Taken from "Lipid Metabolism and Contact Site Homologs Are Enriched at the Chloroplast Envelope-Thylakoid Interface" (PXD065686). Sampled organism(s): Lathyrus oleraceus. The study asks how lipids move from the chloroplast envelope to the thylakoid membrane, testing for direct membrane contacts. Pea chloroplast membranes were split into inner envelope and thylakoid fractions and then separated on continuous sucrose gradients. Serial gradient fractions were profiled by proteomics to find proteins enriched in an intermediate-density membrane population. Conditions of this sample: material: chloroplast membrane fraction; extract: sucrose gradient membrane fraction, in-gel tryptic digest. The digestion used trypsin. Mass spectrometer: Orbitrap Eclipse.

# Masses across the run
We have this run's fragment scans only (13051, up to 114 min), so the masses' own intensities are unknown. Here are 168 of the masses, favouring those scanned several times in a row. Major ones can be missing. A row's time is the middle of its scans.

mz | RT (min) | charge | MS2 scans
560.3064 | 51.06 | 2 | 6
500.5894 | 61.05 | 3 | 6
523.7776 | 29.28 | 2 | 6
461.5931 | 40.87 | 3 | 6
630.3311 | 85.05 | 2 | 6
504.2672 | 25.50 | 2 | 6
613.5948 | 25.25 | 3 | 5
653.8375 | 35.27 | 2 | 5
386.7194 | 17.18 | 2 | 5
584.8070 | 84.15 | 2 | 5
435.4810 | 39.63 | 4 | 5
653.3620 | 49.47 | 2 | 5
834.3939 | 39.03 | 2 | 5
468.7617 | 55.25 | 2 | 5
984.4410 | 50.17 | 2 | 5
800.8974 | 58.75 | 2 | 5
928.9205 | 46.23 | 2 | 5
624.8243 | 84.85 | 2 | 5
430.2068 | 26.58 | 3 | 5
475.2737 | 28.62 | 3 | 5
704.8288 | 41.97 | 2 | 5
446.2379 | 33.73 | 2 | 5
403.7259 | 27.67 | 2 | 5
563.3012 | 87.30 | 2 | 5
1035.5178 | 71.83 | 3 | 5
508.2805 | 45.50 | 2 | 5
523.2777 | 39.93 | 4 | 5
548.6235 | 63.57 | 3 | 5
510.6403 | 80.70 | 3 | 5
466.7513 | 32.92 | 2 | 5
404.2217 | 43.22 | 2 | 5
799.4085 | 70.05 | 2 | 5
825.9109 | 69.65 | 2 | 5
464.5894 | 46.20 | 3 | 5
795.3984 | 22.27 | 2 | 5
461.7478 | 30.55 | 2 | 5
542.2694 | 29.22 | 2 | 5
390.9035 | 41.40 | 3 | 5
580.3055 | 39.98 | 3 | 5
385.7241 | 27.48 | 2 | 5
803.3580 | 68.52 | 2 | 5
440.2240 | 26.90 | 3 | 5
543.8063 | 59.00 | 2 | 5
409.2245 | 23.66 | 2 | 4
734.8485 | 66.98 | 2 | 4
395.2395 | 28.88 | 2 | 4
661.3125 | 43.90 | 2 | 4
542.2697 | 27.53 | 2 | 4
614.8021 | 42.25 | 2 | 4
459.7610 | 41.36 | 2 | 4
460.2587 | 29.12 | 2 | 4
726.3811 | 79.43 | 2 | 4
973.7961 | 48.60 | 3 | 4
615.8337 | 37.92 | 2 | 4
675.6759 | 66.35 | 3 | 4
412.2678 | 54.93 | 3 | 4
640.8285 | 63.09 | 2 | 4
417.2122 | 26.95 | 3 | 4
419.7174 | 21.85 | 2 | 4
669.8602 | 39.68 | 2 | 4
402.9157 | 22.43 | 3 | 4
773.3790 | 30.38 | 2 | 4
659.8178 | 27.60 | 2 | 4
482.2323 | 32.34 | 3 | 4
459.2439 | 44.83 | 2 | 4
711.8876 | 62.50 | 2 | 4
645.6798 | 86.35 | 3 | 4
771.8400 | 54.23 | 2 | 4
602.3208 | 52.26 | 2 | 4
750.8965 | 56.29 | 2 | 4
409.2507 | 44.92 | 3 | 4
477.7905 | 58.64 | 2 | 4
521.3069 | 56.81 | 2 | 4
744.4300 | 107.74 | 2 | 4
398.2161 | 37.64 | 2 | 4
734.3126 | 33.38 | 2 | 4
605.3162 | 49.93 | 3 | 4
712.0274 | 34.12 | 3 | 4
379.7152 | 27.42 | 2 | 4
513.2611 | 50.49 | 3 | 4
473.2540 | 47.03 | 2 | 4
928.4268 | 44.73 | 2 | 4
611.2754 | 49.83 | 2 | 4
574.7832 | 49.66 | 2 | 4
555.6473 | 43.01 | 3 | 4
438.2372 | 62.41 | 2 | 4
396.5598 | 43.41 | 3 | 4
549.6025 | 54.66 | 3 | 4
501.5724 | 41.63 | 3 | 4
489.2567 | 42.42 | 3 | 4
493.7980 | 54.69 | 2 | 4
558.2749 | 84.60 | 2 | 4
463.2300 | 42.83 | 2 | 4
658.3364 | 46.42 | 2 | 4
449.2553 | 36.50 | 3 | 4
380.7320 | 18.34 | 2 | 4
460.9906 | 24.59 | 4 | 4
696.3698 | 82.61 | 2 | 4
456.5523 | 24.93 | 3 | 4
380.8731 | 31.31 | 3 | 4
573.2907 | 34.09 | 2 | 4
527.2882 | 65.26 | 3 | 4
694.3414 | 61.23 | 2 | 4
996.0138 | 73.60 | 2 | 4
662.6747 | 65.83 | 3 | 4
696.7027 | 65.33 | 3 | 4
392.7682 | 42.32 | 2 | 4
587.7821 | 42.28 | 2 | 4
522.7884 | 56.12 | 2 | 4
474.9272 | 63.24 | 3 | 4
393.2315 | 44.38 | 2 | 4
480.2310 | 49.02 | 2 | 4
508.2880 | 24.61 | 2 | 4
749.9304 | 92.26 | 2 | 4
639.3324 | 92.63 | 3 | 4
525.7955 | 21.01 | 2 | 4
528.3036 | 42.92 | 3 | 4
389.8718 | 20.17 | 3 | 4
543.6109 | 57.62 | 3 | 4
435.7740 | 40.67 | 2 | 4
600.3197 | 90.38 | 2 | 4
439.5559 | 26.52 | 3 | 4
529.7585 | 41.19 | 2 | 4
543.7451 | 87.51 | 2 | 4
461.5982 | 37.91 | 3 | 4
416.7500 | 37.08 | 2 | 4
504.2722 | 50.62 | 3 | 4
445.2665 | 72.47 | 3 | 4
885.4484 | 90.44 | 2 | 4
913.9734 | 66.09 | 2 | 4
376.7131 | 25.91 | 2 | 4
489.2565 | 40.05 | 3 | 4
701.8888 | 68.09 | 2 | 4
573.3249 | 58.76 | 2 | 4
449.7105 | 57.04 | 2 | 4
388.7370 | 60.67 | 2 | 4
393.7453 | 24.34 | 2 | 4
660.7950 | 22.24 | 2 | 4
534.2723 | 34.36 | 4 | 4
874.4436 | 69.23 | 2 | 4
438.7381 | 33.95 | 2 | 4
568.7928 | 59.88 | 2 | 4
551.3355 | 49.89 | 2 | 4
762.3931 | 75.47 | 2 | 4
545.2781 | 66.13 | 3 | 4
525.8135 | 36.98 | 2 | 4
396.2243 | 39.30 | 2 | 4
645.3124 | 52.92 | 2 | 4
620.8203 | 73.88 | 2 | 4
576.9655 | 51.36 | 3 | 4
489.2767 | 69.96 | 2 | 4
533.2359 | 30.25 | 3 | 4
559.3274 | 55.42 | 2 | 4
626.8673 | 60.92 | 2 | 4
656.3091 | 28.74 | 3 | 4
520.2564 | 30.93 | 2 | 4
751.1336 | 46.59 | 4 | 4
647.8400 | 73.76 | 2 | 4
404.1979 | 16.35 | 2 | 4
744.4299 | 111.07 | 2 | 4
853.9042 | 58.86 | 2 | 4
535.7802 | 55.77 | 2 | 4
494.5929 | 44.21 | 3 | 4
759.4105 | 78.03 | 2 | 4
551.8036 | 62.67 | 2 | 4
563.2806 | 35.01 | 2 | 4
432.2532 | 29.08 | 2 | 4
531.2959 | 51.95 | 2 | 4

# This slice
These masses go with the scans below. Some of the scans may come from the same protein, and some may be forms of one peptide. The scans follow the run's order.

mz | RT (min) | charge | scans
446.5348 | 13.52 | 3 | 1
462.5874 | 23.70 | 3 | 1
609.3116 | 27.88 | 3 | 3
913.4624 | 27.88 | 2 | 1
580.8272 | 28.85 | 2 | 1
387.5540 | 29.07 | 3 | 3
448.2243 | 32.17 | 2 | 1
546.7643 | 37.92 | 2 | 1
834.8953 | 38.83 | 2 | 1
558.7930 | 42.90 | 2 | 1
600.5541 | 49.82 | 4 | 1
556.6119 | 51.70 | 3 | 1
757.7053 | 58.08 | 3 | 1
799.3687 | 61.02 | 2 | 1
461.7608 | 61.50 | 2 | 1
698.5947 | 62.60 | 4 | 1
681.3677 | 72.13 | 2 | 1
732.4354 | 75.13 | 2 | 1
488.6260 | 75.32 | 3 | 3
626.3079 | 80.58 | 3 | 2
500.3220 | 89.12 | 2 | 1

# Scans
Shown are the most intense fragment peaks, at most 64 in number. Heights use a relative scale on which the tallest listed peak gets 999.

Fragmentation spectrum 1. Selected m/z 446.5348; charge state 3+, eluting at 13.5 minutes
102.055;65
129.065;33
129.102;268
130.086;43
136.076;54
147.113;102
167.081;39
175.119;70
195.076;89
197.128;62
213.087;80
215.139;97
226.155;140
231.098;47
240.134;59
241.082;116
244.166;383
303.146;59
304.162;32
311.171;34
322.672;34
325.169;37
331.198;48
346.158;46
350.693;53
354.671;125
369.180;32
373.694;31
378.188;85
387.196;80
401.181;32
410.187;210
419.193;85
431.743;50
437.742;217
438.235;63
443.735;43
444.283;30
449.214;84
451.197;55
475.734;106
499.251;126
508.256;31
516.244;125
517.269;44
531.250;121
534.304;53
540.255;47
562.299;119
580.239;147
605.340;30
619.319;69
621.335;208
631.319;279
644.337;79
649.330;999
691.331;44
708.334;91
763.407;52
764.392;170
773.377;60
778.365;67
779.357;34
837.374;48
Putative peptide: EEELEKEM[Oxidation]ER, probability 99%
Protein: ADP,ATP carrier protein (KIW84_077087, A0A9D4W1I7)
Fragment ions:
mz,ion
102.055,a1
175.119,y1
231.098,a2
241.082,b2-H2O
304.162,y2
322.672,y5-CH4SO^2
346.158,y5-NH3^2
354.671,y5^2
387.196,y3-CH4SO
410.187,y6-H2O^2
419.193,y6^2
443.735,y7-CH4SO^2
451.197,y3
475.734,y7^2
508.256,y8-CH4SO^2
516.244,y4-CH4SO
531.250,y8-H2O^2
540.255,y8^2
580.239,y4
644.337,y5-CH4SO
708.334,y5
773.377,y6-CH4SO
837.374,y6

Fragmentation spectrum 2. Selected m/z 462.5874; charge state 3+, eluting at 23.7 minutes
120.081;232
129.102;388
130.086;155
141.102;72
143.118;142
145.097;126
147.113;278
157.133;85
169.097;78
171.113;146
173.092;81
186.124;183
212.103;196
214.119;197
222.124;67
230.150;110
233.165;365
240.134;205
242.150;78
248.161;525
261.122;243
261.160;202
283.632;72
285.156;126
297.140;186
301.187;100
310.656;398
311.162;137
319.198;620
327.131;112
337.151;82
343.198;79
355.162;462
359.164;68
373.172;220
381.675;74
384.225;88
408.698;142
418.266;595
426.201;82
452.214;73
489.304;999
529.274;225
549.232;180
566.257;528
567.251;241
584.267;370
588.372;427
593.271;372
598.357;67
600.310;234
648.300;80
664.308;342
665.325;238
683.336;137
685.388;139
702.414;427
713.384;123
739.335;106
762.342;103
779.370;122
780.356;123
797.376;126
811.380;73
Putative peptide: unidentified

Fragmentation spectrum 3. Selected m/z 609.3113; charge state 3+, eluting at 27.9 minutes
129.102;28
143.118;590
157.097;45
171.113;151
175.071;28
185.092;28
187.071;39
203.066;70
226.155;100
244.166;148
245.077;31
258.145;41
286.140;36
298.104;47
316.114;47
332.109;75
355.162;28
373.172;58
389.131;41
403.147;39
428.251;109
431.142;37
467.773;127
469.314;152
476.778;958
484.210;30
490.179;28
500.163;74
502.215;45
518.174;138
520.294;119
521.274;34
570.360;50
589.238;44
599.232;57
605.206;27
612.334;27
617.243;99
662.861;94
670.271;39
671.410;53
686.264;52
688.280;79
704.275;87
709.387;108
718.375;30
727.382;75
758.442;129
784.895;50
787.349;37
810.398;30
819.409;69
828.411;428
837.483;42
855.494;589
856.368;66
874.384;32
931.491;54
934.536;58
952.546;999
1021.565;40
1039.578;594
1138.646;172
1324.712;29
Putative peptide: AVSDEGEVSPPSTTPKPK, probability 99%
Protein: Sugar phosphate transporter domain-containing protein (KIW84_014653, A0A9D5BNP4)
Fragment ions:
mz,ion
129.102,y1-H2O
143.118,a2
157.097,int(SP-CO)
171.113,b2
175.071,int(SD-CO)
185.092,int(SP)
187.071,int(EG)
203.066,int(SD)
226.155,y2-H2O
244.166,y2
245.077,int(DE)
258.145,b3
286.140,int(GEV)
298.104,int(EGE-H2O)
316.114,int(EGE)
332.109,int(SDE)
355.162,b4-H2O
373.172,b4
389.131,int(SDEG)
428.251,y8^2
431.142,int(DEGE)
467.773,y9-H2O^2
469.314,y4
476.778,y9^2
502.215,b5
520.294,y10^2
570.360,y5
612.334,int(PSTTPK)
662.861,y13^2
670.271,b7-H2O
671.410,y6
688.280,b7
718.375,y14-H2O^2
727.382,y14^2
758.442,y7
784.895,y15^2
787.349,b8
819.409,y16-H2O^2
828.411,y16^2
837.483,y8-H2O
855.494,y8
856.368,b9-H2O
874.384,b9
934.536,y9-H2O
952.546,y9
1021.565,y10-H2O
1039.578,y10
1138.646,y11
1324.712,y13

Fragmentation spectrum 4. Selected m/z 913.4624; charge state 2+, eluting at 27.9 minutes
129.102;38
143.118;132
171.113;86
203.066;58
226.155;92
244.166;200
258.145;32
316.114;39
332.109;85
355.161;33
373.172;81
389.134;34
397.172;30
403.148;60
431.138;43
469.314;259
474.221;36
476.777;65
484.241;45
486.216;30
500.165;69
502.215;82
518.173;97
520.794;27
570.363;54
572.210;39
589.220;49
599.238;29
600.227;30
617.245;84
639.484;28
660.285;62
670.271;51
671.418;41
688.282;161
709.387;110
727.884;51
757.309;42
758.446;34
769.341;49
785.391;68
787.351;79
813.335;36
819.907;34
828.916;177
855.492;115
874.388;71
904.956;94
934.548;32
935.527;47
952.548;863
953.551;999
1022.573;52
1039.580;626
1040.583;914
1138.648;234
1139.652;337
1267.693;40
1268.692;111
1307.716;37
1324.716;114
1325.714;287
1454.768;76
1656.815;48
The same neutral mass as scan 3, in a different charge state and at about the same time. Shared peaks include scan 3's y5, y7, y8, y9, y9^2, y10, y11 and y13.
Putative peptide: AVSDEGEVSPPSTTPKPK, probability 99%
Protein: Sugar phosphate transporter domain-containing protein (KIW84_014653, A0A9D5BNP4)
Fragment ions:
mz,ion
129.102,y1-H2O
143.118,a2
171.113,b2
203.066,int(SD)
226.155,y2-H2O
244.166,y2
258.145,b3
316.114,int(EGE)
332.109,int(SDE)
355.161,b4-H2O
373.172,b4
389.134,int(SDEG)
431.138,int(DEGE)
469.314,y4
474.221,a5
476.777,y9^2
484.241,int(PPSTT)
502.215,b5
570.363,y5
660.285,a7
670.271,b7-H2O
688.282,b7
758.446,y7
769.341,b8-H2O
787.351,b8
819.907,y16-NH3^2
855.492,y8
874.388,b9
904.956,parent-NH3^2
935.527,y9-NH3
952.548,y9
953.551,y9 13C
1039.580,y10
1138.648,y11
1267.693,y12
1324.716,y13

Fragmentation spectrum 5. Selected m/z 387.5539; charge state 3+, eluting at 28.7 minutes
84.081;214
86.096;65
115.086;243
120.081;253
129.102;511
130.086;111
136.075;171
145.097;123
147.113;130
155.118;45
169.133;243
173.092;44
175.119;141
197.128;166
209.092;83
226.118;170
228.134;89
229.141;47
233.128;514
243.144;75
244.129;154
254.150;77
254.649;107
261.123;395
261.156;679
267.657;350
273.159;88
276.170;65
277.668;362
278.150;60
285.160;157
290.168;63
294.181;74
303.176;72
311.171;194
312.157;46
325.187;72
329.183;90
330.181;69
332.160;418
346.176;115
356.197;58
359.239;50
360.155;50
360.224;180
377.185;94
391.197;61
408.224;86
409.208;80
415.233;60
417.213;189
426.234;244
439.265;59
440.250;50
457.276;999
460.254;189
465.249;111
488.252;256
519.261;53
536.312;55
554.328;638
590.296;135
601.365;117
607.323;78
Putative peptide: FKPYAPPVNK, probability 99%
Protein: Rubredoxin-like domain-containing protein (KIW84_051811, A0A9D4WN23)
Fragment ions:
mz,ion
84.081,immonium K-NH3
120.081,immonium F
129.102,y1-H2O
130.086,y1-NH3
136.075,immonium Y
147.113,y1
229.141,y4^2
243.144,y2-H2O
244.129,y2-NH3
261.156,y2
276.170,b2
277.668,y5^2
294.181,int(PPV)
311.171,int(PVN)
332.160,int(PYA)
356.197,b3-NH3
360.224,y3
408.224,int(PPVN)
439.265,y4-H2O
440.250,y4-NH3
457.276,y4
460.254,int(KPYA)
519.261,b4-NH3
554.328,y5
590.296,b5-NH3
607.323,b5

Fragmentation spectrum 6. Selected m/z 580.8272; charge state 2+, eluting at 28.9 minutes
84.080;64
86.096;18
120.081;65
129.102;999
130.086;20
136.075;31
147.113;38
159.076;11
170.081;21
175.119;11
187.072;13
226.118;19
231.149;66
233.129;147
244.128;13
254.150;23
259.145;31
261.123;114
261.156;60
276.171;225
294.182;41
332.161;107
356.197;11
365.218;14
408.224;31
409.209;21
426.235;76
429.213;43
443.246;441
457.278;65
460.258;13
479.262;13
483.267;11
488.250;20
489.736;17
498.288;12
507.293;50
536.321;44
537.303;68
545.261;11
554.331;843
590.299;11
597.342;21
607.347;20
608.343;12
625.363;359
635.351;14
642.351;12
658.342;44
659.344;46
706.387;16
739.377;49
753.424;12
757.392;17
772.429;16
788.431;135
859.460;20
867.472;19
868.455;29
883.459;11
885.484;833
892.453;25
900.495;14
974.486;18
Same neutral mass as scan 5, in a different charge state and at about the same time. The peaks in common include scan 5's b2, y1, y2, y4 and y5.
Putative peptide: FKPYAPPVNK, probability 99%
Protein: Rubredoxin-like domain-containing protein (KIW84_051811, A0A9D4WN23)
Fragment ions:
mz,ion
84.080,immonium K-NH3
120.081,immonium F
129.102,y1-H2O
130.086,y1-NH3
136.075,immonium Y
147.113,y1
233.129,int(PY-CO)
244.128,y2-NH3
259.145,b2-NH3
261.123,int(PY)
261.156,y2
276.171,b2
294.182,int(PPV)
332.161,int(PYA)
356.197,b3-NH3
365.218,int(APPV)
408.224,int(PPVN)
429.213,int(PYAP)
443.246,y8^2
457.278,y4
460.258,int(KPYA)
507.293,y9^2
537.303,y5-NH3
554.331,y5
590.299,b5-NH3
608.343,y6-NH3
625.363,y6
788.431,y7
868.455,y8-NH3
885.484,y8
900.495,b8

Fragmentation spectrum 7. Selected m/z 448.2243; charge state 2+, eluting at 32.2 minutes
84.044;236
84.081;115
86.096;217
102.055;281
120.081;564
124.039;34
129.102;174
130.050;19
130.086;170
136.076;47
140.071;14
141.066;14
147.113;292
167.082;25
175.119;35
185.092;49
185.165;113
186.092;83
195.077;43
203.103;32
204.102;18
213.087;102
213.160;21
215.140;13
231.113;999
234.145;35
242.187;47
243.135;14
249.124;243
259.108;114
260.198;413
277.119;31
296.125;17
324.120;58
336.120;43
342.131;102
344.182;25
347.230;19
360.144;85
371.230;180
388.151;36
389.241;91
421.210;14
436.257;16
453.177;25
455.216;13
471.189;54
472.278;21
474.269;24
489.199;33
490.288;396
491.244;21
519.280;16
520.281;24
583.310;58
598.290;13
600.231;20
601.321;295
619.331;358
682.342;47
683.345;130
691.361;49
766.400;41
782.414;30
Putative peptide: EFETELK, probability 99%
Protein: Sec-independent protein translocase protein TATA, chloroplastic (TATA, Q9XH46)
Fragment ions:
mz,ion
84.044,immonium E-H2O
84.081,immonium K-NH3
86.096,immonium L/I
102.055,a1
120.081,immonium F
129.102,y1-H2O
130.086,y1-NH3
147.113,y1
215.140,int(EL-CO)
242.187,y2-H2O
243.135,int(EL)
249.124,a2
259.108,b2-H2O
260.198,y2
277.119,b2
342.131,int(ETE-H2O)
344.182,int(TEL)
360.144,int(ETE)
371.230,y3-H2O
388.151,b3-H2O
389.241,y3
472.278,y4-H2O
489.199,b4-H2O
490.288,y4
601.321,y5-H2O
619.331,y5
766.400,y6

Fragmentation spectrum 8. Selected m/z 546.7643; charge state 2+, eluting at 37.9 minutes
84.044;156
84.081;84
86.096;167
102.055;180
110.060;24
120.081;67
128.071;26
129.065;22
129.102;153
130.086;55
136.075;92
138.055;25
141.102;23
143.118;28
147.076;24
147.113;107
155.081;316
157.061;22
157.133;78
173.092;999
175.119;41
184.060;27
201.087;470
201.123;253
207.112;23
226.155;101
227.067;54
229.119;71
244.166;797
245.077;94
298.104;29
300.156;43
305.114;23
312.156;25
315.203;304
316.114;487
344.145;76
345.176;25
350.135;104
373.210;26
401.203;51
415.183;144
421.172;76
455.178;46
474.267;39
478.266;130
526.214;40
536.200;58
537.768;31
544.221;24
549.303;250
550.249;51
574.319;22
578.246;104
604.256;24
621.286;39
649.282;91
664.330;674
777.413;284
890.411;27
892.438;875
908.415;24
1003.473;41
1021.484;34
Putative peptide: AEDIDAYAPK, probability 99%
Protein: Myb-like domain-containing protein (KIW84_054049, A0A9D5AGZ2)
Fragment ions:
mz,ion
84.044,immonium E-H2O
84.081,immonium K-NH3
86.096,immonium L/I
102.055,immonium E
129.102,y1-H2O
130.086,y1-NH3
136.075,immonium Y
147.113,y1
173.092,a2
201.087,b2
201.123,int(DI-CO)
226.155,y2-H2O
227.067,int(ED-H2O)
229.119,int(DI)
244.166,y2
245.077,int(ED)
298.104,b3-H2O
300.156,int(IDA)
315.203,y3
316.114,b3
344.145,int(DID)
350.135,int(DAY)
415.183,int(DIDA)
421.172,int(DAYA)
478.266,y4
526.214,b5-H2O
544.221,b5
549.303,y5
664.330,y6
777.413,y7
892.438,y8
1003.473,y9-H2O
1021.484,y9

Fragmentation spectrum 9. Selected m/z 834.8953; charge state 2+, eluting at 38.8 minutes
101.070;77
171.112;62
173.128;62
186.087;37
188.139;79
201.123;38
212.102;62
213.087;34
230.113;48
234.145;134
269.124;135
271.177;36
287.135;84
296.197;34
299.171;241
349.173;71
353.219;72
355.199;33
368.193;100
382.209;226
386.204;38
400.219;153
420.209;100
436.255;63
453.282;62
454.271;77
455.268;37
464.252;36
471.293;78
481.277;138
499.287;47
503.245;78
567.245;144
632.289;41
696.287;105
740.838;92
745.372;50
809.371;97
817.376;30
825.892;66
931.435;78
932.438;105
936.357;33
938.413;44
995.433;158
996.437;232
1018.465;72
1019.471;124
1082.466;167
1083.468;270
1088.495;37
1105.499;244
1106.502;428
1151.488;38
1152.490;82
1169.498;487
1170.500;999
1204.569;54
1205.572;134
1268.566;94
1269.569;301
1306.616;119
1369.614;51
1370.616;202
Putative peptide: unassigned
Seems to contain ions of: LGQTVSSGELEM[Oxidation]ADSK, 2+, precursor 834.39. Ions: b2 171.112, y2 234.145, b3 299.171, y3 349.173, b4 400.219, y4 420.209, b5 499.287, y5 567.245, y6 696.287, y7 809.371, y8 938.413, y9 995.433, y10 1082.466, y11 1169.498, y12 1268.566, y13 1369.614

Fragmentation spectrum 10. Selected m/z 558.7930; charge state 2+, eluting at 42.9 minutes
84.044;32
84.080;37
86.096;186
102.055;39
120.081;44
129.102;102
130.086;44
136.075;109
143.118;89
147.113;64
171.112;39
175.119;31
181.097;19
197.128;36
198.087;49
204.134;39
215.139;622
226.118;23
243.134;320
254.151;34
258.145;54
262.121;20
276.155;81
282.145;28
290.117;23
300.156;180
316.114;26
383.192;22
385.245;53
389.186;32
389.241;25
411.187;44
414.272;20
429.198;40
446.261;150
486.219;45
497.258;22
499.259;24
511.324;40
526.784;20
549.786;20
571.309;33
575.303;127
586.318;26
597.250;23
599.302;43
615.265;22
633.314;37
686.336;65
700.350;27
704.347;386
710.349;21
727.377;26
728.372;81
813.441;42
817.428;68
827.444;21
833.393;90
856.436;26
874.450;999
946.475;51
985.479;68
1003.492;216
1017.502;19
Putative peptide: LEGIEEGIEK, probability 99%
Protein: Uncharacterized protein (KIW84_024188, A0A9D5B7F3)
Fragment ions:
mz,ion
84.044,immonium E-H2O
84.080,immonium K-NH3
86.096,immonium L/I
102.055,immonium E
129.102,y1-H2O
130.086,y1-NH3
143.118,int(GI-CO)
147.113,y1
171.112,int(GI)
215.139,a2
243.134,b2
258.145,y2-H2O
276.155,y2
282.145,b3-H2O
300.156,b3
316.114,int(EEG)
389.241,y3
429.198,int(EGIE)
446.261,y4
549.786,parent-H2O^2
575.303,y5
686.336,y6-H2O
704.347,y6
817.428,y7
856.436,y8-H2O
874.450,y8
985.479,y9-H2O
1003.492,y9

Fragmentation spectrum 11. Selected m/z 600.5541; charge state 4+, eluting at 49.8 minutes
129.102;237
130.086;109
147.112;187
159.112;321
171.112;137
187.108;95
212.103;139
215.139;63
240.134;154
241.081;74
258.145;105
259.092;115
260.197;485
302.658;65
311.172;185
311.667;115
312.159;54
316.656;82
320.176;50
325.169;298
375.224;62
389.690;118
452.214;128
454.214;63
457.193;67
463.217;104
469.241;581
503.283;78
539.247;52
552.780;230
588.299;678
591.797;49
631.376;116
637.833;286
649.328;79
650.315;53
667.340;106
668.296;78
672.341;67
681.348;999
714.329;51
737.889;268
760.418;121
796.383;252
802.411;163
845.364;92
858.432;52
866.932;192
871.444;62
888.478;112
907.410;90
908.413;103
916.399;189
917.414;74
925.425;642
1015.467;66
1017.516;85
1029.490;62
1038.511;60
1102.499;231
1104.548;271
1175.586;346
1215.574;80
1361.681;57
Putative peptide: KEPNPTEEISVASEQEKQDIK, probability 99%
Protein: a variant or close relative of Sec-independent protein translocase protein TATA, chloroplastic (TATA, Q9XH46)
Fragment ions:
mz,ion
129.102,y1-H2O
130.086,y1-NH3
147.112,y1
159.112,int(SV-CO)
171.112,int(VA)
187.108,int(SV)
212.103,int(PN)
240.134,b2-H2O
241.081,int(EE-H2O)
258.145,b2
259.092,int(EE)
260.197,y2
325.169,b6-H2O^2
375.224,y3
389.690,b7-H2O^2
452.214,b4-NH3
454.214,b8-H2O^2
457.193,int(PTEE)
463.217,b8^2
469.241,b4
503.283,y4
539.247,int(PNPTE)
552.780,y9^2
588.299,y10^2
631.376,y5
637.833,y11^2
649.328,b6-H2O
650.315,b6-NH3
667.340,b6
672.341,y12-H2O^2
681.348,y12^2
737.889,y13^2
760.418,y6
796.383,b7
802.411,y14^2
866.932,y15^2
871.444,y7-NH3
888.478,y7
907.410,b8-H2O
908.413,b8-H2O 13C
925.425,b8
1017.516,y8
1038.511,b9
1104.548,y9
1175.586,y10
1361.681,y12

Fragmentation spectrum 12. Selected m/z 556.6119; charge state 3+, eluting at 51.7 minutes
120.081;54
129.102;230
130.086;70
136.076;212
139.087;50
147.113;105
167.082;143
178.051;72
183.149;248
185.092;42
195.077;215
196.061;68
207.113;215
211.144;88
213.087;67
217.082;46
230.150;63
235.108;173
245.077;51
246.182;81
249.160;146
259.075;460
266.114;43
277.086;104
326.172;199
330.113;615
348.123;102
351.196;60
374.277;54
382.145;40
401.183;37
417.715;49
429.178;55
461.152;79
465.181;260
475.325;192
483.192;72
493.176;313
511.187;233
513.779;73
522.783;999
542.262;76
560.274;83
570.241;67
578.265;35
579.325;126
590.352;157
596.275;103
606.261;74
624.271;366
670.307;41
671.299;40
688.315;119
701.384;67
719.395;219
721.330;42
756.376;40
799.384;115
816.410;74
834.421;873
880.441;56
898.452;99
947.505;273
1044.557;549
Putative peptide: EM[Oxidation]AYIPLDEDTKVK, probability 99%
Protein: ADP,ATP carrier protein (KIW84_077087, A0A9D4W1I7)
Fragment ions:
mz,ion
129.102,y1-H2O
130.086,y1-NH3
136.076,immonium Y
147.113,y1
183.149,int(IP-CO)
207.113,int(AY-CO)
211.144,int(IP)
213.087,b2-CH4SO
217.082,int(DT)
230.150,int(TK)
235.108,int(AY)
245.077,int(DE)
246.182,y2
259.075,b2-H2O
277.086,b2
326.172,int(PLD)
330.113,b3-H2O
348.123,b3
351.196,y6-H2O^2
374.277,y3
382.145,int(M[Oxidation]AY)
417.715,y7^2
461.152,int(DEDT)
475.325,y4
483.192,a4
493.176,b4-H2O
511.187,b4
513.779,y9-H2O^2
522.783,y9^2
560.274,b5-CH4SO
570.241,int(PLDED)
579.325,y10^2
590.352,y5
596.275,a5
606.261,b5-H2O
624.271,b5
701.384,y6-H2O
719.395,y6
721.330,b6
834.421,parent^2
947.505,y8
1044.557,y9

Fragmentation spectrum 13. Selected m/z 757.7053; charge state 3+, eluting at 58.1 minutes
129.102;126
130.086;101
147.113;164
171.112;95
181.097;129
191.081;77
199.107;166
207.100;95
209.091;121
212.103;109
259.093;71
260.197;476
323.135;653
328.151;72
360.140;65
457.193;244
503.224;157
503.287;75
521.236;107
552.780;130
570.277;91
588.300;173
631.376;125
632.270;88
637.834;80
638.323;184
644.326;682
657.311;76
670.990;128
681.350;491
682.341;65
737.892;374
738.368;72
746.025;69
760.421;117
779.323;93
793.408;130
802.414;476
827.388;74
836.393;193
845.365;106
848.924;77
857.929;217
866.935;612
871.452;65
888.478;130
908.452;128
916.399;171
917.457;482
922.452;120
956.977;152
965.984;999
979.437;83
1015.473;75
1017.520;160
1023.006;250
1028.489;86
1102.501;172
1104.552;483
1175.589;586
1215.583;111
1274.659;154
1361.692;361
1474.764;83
Relative to scan 11, the neutral mass is about 128.09 Da lighter. The peaks in common include that scan's y10, y10^2, y11^2, y12, y12^2, y13^2, y14^2 and y15^2.
Putative peptide: EPNPTEEISVASEQEKQDIK, probability 99%
Protein: a variant or close relative of Sec-independent protein translocase protein TATA, chloroplastic (TATA, Q9XH46)
Fragment ions:
mz,ion
129.102,y1-H2O
130.086,y1-NH3
147.113,y1
171.112,int(VA)
199.107,a2
209.091,b2-H2O
212.103,int(PN)
259.093,int(EE)
260.197,y2
323.135,b3-H2O
328.151,int(PTE)
360.140,int(TEE)
457.193,int(PTEE)
503.287,y4
521.236,b5-H2O
552.780,y9^2
570.277,int(PTEEI)
588.300,y10^2
631.376,y5
637.834,y11^2
644.326,y17^3
657.311,int(PTEEIS)
681.350,y12^2
682.341,y18^3
737.892,y13^2
760.421,y6
779.323,b7-H2O
793.408,y14-H2O^2
802.414,y14^2
857.929,y15-H2O^2
866.935,y15^2
871.452,y7-NH3
888.478,y7
908.452,y16-H2O^2
917.457,y16^2
956.977,y17-H2O^2
965.984,y17^2
979.437,b9-H2O
1017.520,y8
1023.006,y18^2
1104.552,y9
1175.589,y10
1274.659,y11
1361.692,y12
1474.764,y13

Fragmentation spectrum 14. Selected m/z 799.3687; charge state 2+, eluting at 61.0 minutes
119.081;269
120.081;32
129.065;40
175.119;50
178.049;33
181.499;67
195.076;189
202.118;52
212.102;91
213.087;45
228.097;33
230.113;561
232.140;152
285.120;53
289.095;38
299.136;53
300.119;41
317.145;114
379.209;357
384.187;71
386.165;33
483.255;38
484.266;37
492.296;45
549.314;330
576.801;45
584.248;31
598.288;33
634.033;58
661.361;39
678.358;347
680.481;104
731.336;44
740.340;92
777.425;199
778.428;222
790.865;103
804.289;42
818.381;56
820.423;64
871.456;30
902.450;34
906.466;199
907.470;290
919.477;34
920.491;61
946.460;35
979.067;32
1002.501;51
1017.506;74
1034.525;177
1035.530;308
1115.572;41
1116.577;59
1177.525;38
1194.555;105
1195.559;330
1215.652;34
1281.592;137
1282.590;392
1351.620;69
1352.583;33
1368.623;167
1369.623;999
Putative peptide: TQSSC[Carbamidomethyl]QEVEGIFGR, probability 99%
Protein: Embryo defective 2759 (KIW84_053394, A0A9D5AIR1)
Fragment ions:
mz,ion
120.081,immonium F
175.119,y1
202.118,a2
212.102,b2-H2O
213.087,b2-NH3
230.113,b2
232.140,y2
289.095,int(C[Carbamidomethyl]Q)
299.136,b3-H2O
300.119,b3-NH3
317.145,b3
379.209,y3
386.165,b4-H2O
492.296,y4
549.314,y5
678.358,y6
777.425,y7
804.289,b7-NH3
906.466,y8
1017.506,y9-NH3
1034.525,y9
1177.525,y10-NH3
1194.555,y10
1281.592,y11
1368.623,y12

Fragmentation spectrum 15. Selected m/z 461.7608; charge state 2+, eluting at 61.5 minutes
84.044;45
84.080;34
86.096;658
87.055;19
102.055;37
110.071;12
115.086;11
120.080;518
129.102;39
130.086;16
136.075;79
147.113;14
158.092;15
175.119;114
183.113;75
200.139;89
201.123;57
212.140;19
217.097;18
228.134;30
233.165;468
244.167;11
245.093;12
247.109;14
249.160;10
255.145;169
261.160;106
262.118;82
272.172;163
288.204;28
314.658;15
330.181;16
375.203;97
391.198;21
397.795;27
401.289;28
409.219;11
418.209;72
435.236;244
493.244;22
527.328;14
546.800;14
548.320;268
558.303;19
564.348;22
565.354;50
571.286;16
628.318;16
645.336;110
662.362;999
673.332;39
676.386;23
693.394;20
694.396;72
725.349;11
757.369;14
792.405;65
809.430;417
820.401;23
Putative peptide: IFNIYPR, probability 99%
Protein: dihydropyrimidinase (KIW84_020585, A0A9D4Y6S0)
Fragment ions:
mz,ion
86.096,immonium L/I
87.055,immonium N
120.080,immonium F
136.075,immonium Y
158.092,y1-NH3
175.119,y1
200.139,int(NI-CO)
228.134,int(NI)
233.165,a2
255.145,y2-NH3
261.160,b2
262.118,int(FN)
272.172,y2
375.203,b3
391.198,int(NIY)
418.209,y3-NH3
435.236,y3
548.320,y4
645.336,y5-NH3
662.362,y5
792.405,y6-NH3
809.430,y6

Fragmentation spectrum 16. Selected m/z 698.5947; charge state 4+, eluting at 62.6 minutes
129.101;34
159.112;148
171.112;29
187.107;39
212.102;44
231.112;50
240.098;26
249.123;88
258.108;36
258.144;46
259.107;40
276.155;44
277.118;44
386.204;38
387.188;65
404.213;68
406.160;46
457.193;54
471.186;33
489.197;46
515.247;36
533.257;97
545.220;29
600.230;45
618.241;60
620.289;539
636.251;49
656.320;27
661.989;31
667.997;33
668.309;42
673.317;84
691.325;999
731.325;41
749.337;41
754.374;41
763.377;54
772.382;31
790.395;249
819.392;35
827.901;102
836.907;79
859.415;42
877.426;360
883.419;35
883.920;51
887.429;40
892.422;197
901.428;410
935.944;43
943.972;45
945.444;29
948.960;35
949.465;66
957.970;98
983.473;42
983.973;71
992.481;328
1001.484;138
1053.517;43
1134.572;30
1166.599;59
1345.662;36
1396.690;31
Putative peptide: EFETELKKEPNPTEEISVASEQEK, probability 99%
Protein: Sec-independent protein translocase protein TATA, chloroplastic (TATA, Q9XH46)
Fragment ions:
mz,ion
129.101,y1-H2O
159.112,int(SV-CO)
171.112,int(VA)
187.107,int(SV)
212.102,int(PN)
240.098,int(EQ-H2O)
249.123,a2
258.108,int(EQ)
258.144,y2-H2O
259.107,b2-H2O
276.155,y2
277.118,b2
386.204,y3-H2O
387.188,y3-NH3
404.213,y3
406.160,b3
457.193,int(PTEE)
489.197,b4-H2O
515.247,y4-H2O
533.257,y4
618.241,b5-H2O
620.289,y5
636.251,b5
667.997,b17^3
673.317,y6-H2O
691.325,y6
731.325,b6-H2O
749.337,b6
763.377,b13-H2O^2
772.382,b13^2
790.395,y7
827.901,b14-H2O^2
836.907,b14^2
859.415,b7-H2O
877.426,b7
892.422,b15-H2O^2
901.428,b15^2
948.960,b16-H2O^2
949.465,b16-NH3^2
957.970,b16^2
992.481,b17-H2O^2
1001.484,b17^2
1134.572,b9
1345.662,b11

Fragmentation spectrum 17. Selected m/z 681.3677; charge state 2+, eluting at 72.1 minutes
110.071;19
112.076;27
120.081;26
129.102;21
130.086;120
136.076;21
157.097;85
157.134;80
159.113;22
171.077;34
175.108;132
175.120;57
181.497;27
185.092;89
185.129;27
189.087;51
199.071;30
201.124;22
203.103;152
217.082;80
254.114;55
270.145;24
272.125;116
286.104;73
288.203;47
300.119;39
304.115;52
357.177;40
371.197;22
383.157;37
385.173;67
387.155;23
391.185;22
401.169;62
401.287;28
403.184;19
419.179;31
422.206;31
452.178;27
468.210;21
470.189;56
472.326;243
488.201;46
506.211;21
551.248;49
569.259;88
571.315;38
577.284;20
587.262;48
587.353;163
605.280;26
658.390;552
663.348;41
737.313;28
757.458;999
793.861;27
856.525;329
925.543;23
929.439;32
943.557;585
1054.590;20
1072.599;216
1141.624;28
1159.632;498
Putative peptide: TTSESVVADALLR, probability 99%
Protein: Myb-like domain-containing protein (KIW84_054049, A0A9D5AGZ2)
Fragment ions:
mz,ion
157.134,int(AL-CO)
171.077,int(TS-H2O)
175.108,a2
175.120,y1
185.092,b2-H2O
185.129,int(AL)
189.087,int(TS)
199.071,int(SE-H2O)
203.103,b2
217.082,int(SE)
272.125,b3-H2O
286.104,int(SES-H2O)
288.203,y2
304.115,int(SES)
357.177,int(VADA)
391.185,a4
401.169,b4-H2O
401.287,y3
403.184,int(SESV)
419.179,b4
472.326,y4
488.201,b5-H2O
506.211,b5
571.315,y11-H2O^2
577.284,a6
587.262,b6-H2O
587.353,y5
605.280,b6
658.390,y6
757.458,y7
856.525,y8
925.543,y9-H2O
943.557,y9
1054.590,y10-H2O
1072.599,y10
1141.624,y11-H2O
1159.632,y11

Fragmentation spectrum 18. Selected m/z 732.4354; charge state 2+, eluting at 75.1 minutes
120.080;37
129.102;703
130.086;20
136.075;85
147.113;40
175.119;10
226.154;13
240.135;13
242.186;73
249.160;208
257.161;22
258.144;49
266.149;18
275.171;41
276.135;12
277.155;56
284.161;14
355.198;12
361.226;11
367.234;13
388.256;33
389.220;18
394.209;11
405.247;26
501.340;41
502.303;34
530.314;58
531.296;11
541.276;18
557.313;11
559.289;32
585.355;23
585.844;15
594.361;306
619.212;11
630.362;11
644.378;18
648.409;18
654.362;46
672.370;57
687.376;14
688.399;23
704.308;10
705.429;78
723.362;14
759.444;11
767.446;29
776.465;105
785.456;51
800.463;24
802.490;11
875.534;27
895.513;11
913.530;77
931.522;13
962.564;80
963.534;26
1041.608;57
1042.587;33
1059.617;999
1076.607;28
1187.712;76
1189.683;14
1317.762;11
Putative peptide: YLKPSVAGFLLQK, probability 99%
Protein: Phosphoglycerate kinase (KIW84_010283, A0A9D5B9J8)
Fragment ions:
mz,ion
120.080,immonium F
129.102,y1-H2O
130.086,y1-NH3
136.075,immonium Y
147.113,y1
226.154,int(KP)
242.186,int(LK)
249.160,a2
257.161,y2-H2O
258.144,y2-NH3
266.149,int(PSV-H2O)
275.171,y2
276.135,int(AGF)
277.155,b2
284.161,int(PSV)
355.198,int(PSVA)
388.256,y3
389.220,int(AGFL)
405.247,b3
501.340,y4
502.303,b4
530.314,y10^2
559.289,int(PSVAGF)
585.355,y11-H2O^2
585.844,y11-NH3^2
594.361,y11^2
648.409,y5
688.399,b6
705.429,y6
759.444,b7
776.465,y7
875.534,y8
962.564,y9
963.534,b9
1041.608,y10-H2O
1042.587,y10-NH3
1059.617,y10
1076.607,b10
1187.712,y11
1189.683,b11
1317.762,b12

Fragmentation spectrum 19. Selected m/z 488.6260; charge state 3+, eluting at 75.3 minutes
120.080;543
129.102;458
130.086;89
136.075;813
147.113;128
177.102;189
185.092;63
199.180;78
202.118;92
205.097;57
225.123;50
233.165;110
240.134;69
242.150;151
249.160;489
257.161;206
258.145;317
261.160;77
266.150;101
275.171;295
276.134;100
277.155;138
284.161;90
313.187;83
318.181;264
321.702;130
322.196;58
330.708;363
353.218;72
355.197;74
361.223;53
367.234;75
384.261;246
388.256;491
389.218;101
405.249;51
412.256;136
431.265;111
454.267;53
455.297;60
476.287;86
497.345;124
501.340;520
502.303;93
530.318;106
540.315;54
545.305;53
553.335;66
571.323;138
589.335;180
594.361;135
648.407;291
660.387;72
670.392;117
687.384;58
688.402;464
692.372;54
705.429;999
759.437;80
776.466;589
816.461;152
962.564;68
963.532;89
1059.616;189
Same neutral mass as scan 18, at another charge and at about the same time. Recurring here: that scan's y4, y5, y6, y7, y9, y10, y10^2 and y11^2.
Putative peptide: YLKPSVAGFLLQK, probability 99%
Protein: Phosphoglycerate kinase (KIW84_010283, A0A9D5B9J8)
Fragment ions:
mz,ion
120.080,immonium F
129.102,y1-H2O
130.086,y1-NH3
136.075,immonium Y
147.113,y1
177.102,int(GF-CO)
185.092,int(PS)
205.097,int(GF)
233.165,int(FL-CO)
242.150,int(LQ)
249.160,a2
257.161,y2-H2O
258.145,y2-NH3
261.160,int(FL)
266.150,int(PSV-H2O)
275.171,y2
276.134,int(AGF)
277.155,b2
284.161,int(PSV)
313.187,int(KPS)
318.181,int(GFL)
353.218,y6^2
355.197,int(PSVA)
388.256,y3
389.218,int(AGFL)
405.249,b3
412.256,int(KPSV)
431.265,int(GFLL)
501.340,y4
502.303,b4
530.318,y10^2
571.323,b5-H2O
589.335,b5
594.361,y11^2
648.407,y5
670.392,b6-H2O
688.402,b6
705.429,y6
759.437,b7
776.466,y7
816.461,b8
962.564,y9
963.532,b9
1059.616,y10

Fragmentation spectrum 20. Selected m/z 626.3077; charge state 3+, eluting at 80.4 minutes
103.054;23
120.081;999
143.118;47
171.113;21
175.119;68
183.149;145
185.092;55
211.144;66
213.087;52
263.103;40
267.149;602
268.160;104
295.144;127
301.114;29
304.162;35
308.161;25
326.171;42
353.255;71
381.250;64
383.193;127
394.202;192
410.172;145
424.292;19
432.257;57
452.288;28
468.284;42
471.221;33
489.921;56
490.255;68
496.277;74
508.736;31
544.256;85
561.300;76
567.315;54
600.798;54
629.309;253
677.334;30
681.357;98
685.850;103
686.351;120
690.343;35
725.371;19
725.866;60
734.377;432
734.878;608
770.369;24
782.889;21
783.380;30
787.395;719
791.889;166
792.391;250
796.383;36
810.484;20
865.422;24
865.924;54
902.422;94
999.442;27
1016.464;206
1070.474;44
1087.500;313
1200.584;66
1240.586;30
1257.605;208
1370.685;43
Putative peptide: FFDPLGLANDPEEKER, probability 99%
Protein: Chlorophyll a-b binding protein, chloroplastic (KIW84_053733, A0A9D5AGK9)
Fragment ions:
mz,ion
120.081,immonium F
143.118,int(LG-CO)
171.113,int(LG)
175.119,y1
183.149,int(PL-CO)
185.092,int(DP-CO)
211.144,int(PL)
213.087,int(DP)
263.103,int(FD)
267.149,a2
295.144,b2
301.114,int(AND)
304.162,y2
326.171,int(DPL)
381.250,int(PLGL)
383.193,int(DPLG)
394.202,y6^2
410.172,b3
432.257,y3
452.288,int(PLGLA)
489.921,y13^3
490.255,y13^3 13C
508.736,y8^2
544.256,y9^2
561.300,y4
600.798,y10^2
629.309,y11^2
677.334,b6
685.850,y12^2
686.351,y12^2 13C
690.343,y5
725.371,y13-H2O^2
725.866,y13-NH3^2
734.377,y13^2
734.878,y13^2 13C
770.369,y6-NH3
782.889,y14-H2O^2
783.380,y14-NH3^2
787.395,y6
791.889,y14^2
792.391,y14^2 13C
865.422,y15^2
902.422,y7
999.442,y8-NH3
1016.464,y8
1070.474,y9-NH3
1087.500,y9
1200.584,y10
1240.586,y11-NH3
1257.605,y11
1370.685,y12

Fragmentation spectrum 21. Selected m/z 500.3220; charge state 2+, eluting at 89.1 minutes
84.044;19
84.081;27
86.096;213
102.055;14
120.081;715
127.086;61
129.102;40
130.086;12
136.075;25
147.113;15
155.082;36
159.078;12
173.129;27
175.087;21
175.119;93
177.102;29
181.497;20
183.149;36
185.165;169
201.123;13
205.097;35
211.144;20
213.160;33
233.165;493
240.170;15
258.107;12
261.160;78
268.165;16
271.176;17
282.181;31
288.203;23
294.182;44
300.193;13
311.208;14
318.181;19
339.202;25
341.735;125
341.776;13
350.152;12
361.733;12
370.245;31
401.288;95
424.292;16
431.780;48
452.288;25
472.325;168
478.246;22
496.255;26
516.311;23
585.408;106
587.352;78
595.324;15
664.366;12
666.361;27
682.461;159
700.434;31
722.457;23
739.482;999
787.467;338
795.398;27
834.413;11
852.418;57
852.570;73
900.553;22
Putative peptide: FLGPLAIIR, probability 99%
Protein: ADP,ATP carrier protein (KIW84_077087, A0A9D4W1I7)
Fragment ions:
mz,ion
86.096,immonium L/I
120.081,immonium F
127.086,int(GP-CO)
155.082,int(GP)
175.119,y1
183.149,int(PL-CO)
211.144,int(PL)
233.165,a2
261.160,b2
268.165,int(LGP)
271.176,y2-NH3
282.181,int(PLA)
288.203,y2
318.181,b3
339.202,int(GPLA)
341.735,y6^2
361.733,y7-NH3^2
370.245,y7^2
401.288,y3
472.325,y4
585.408,y5
682.461,y6
722.457,y7-NH3
739.482,y7
852.570,y8

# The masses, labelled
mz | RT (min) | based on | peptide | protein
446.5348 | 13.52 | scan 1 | EEELEKEM[Oxidation]ER | ADP,ATP carrier protein (A0A9D4W1I7)
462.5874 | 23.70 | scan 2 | unassigned | -
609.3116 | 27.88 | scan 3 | AVSDEGEVSPPSTTPKPK | Sugar phosphate transporter domain-containing protein (A0A9D5BNP4)
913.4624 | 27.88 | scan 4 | AVSDEGEVSPPSTTPKPK | Sugar phosphate transporter domain-containing protein (A0A9D5BNP4)
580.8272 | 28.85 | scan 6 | FKPYAPPVNK | Rubredoxin-like domain-containing protein (A0A9D4WN23)
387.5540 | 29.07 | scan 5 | FKPYAPPVNK | Rubredoxin-like domain-containing protein (A0A9D4WN23)
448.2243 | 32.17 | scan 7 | EFETELK | TATA
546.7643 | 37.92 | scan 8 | AEDIDAYAPK | Myb-like domain-containing protein (A0A9D5AGZ2)
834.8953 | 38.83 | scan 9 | unassigned | -
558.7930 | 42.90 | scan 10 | LEGIEEGIEK | Uncharacterized protein (A0A9D5B7F3)
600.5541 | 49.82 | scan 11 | KEPNPTEEISVASEQEKQDIK | a variant or close relative of TATA
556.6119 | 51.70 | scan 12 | EM[Oxidation]AYIPLDEDTKVK | ADP,ATP carrier protein (A0A9D4W1I7)
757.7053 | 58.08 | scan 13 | EPNPTEEISVASEQEKQDIK | a variant or close relative of TATA
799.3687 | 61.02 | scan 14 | TQSSC[Carbamidomethyl]QEVEGIFGR | Embryo defective 2759 (A0A9D5AIR1)
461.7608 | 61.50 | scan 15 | IFNIYPR | dihydropyrimidinase (A0A9D4Y6S0)
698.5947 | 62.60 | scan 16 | EFETELKKEPNPTEEISVASEQEK | TATA
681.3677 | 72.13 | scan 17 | TTSESVVADALLR | Myb-like domain-containing protein (A0A9D5AGZ2)
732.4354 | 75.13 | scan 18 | YLKPSVAGFLLQK | Phosphoglycerate kinase (A0A9D5B9J8)
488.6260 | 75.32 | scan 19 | YLKPSVAGFLLQK | Phosphoglycerate kinase (A0A9D5B9J8)
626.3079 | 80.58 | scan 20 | FFDPLGLANDPEEKER | Chlorophyll a-b binding protein, chloroplastic (A0A9D5AGK9)
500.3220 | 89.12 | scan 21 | FLGPLAIIR | ADP,ATP carrier protein (A0A9D4W1I7)

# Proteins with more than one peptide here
- Scans 1, 12 and 21: 3 peptides of ADP,ATP carrier protein (KIW84_077087, A0A9D4W1I7). These scans cover residues 220-228, 495-508 and 574-583 of its 619 residues.
- Scans 7, 11, 13 and 16: 4 peptides of Sec-independent protein translocase protein TATA, chloroplastic (TATA, Q9XH46) or of its close relatives.
- Scans 8 and 17: 2 peptides of Myb-like domain-containing protein (KIW84_054049, A0A9D5AGZ2). These scans cover residues 278-290 and 355-364 of its 867 residues.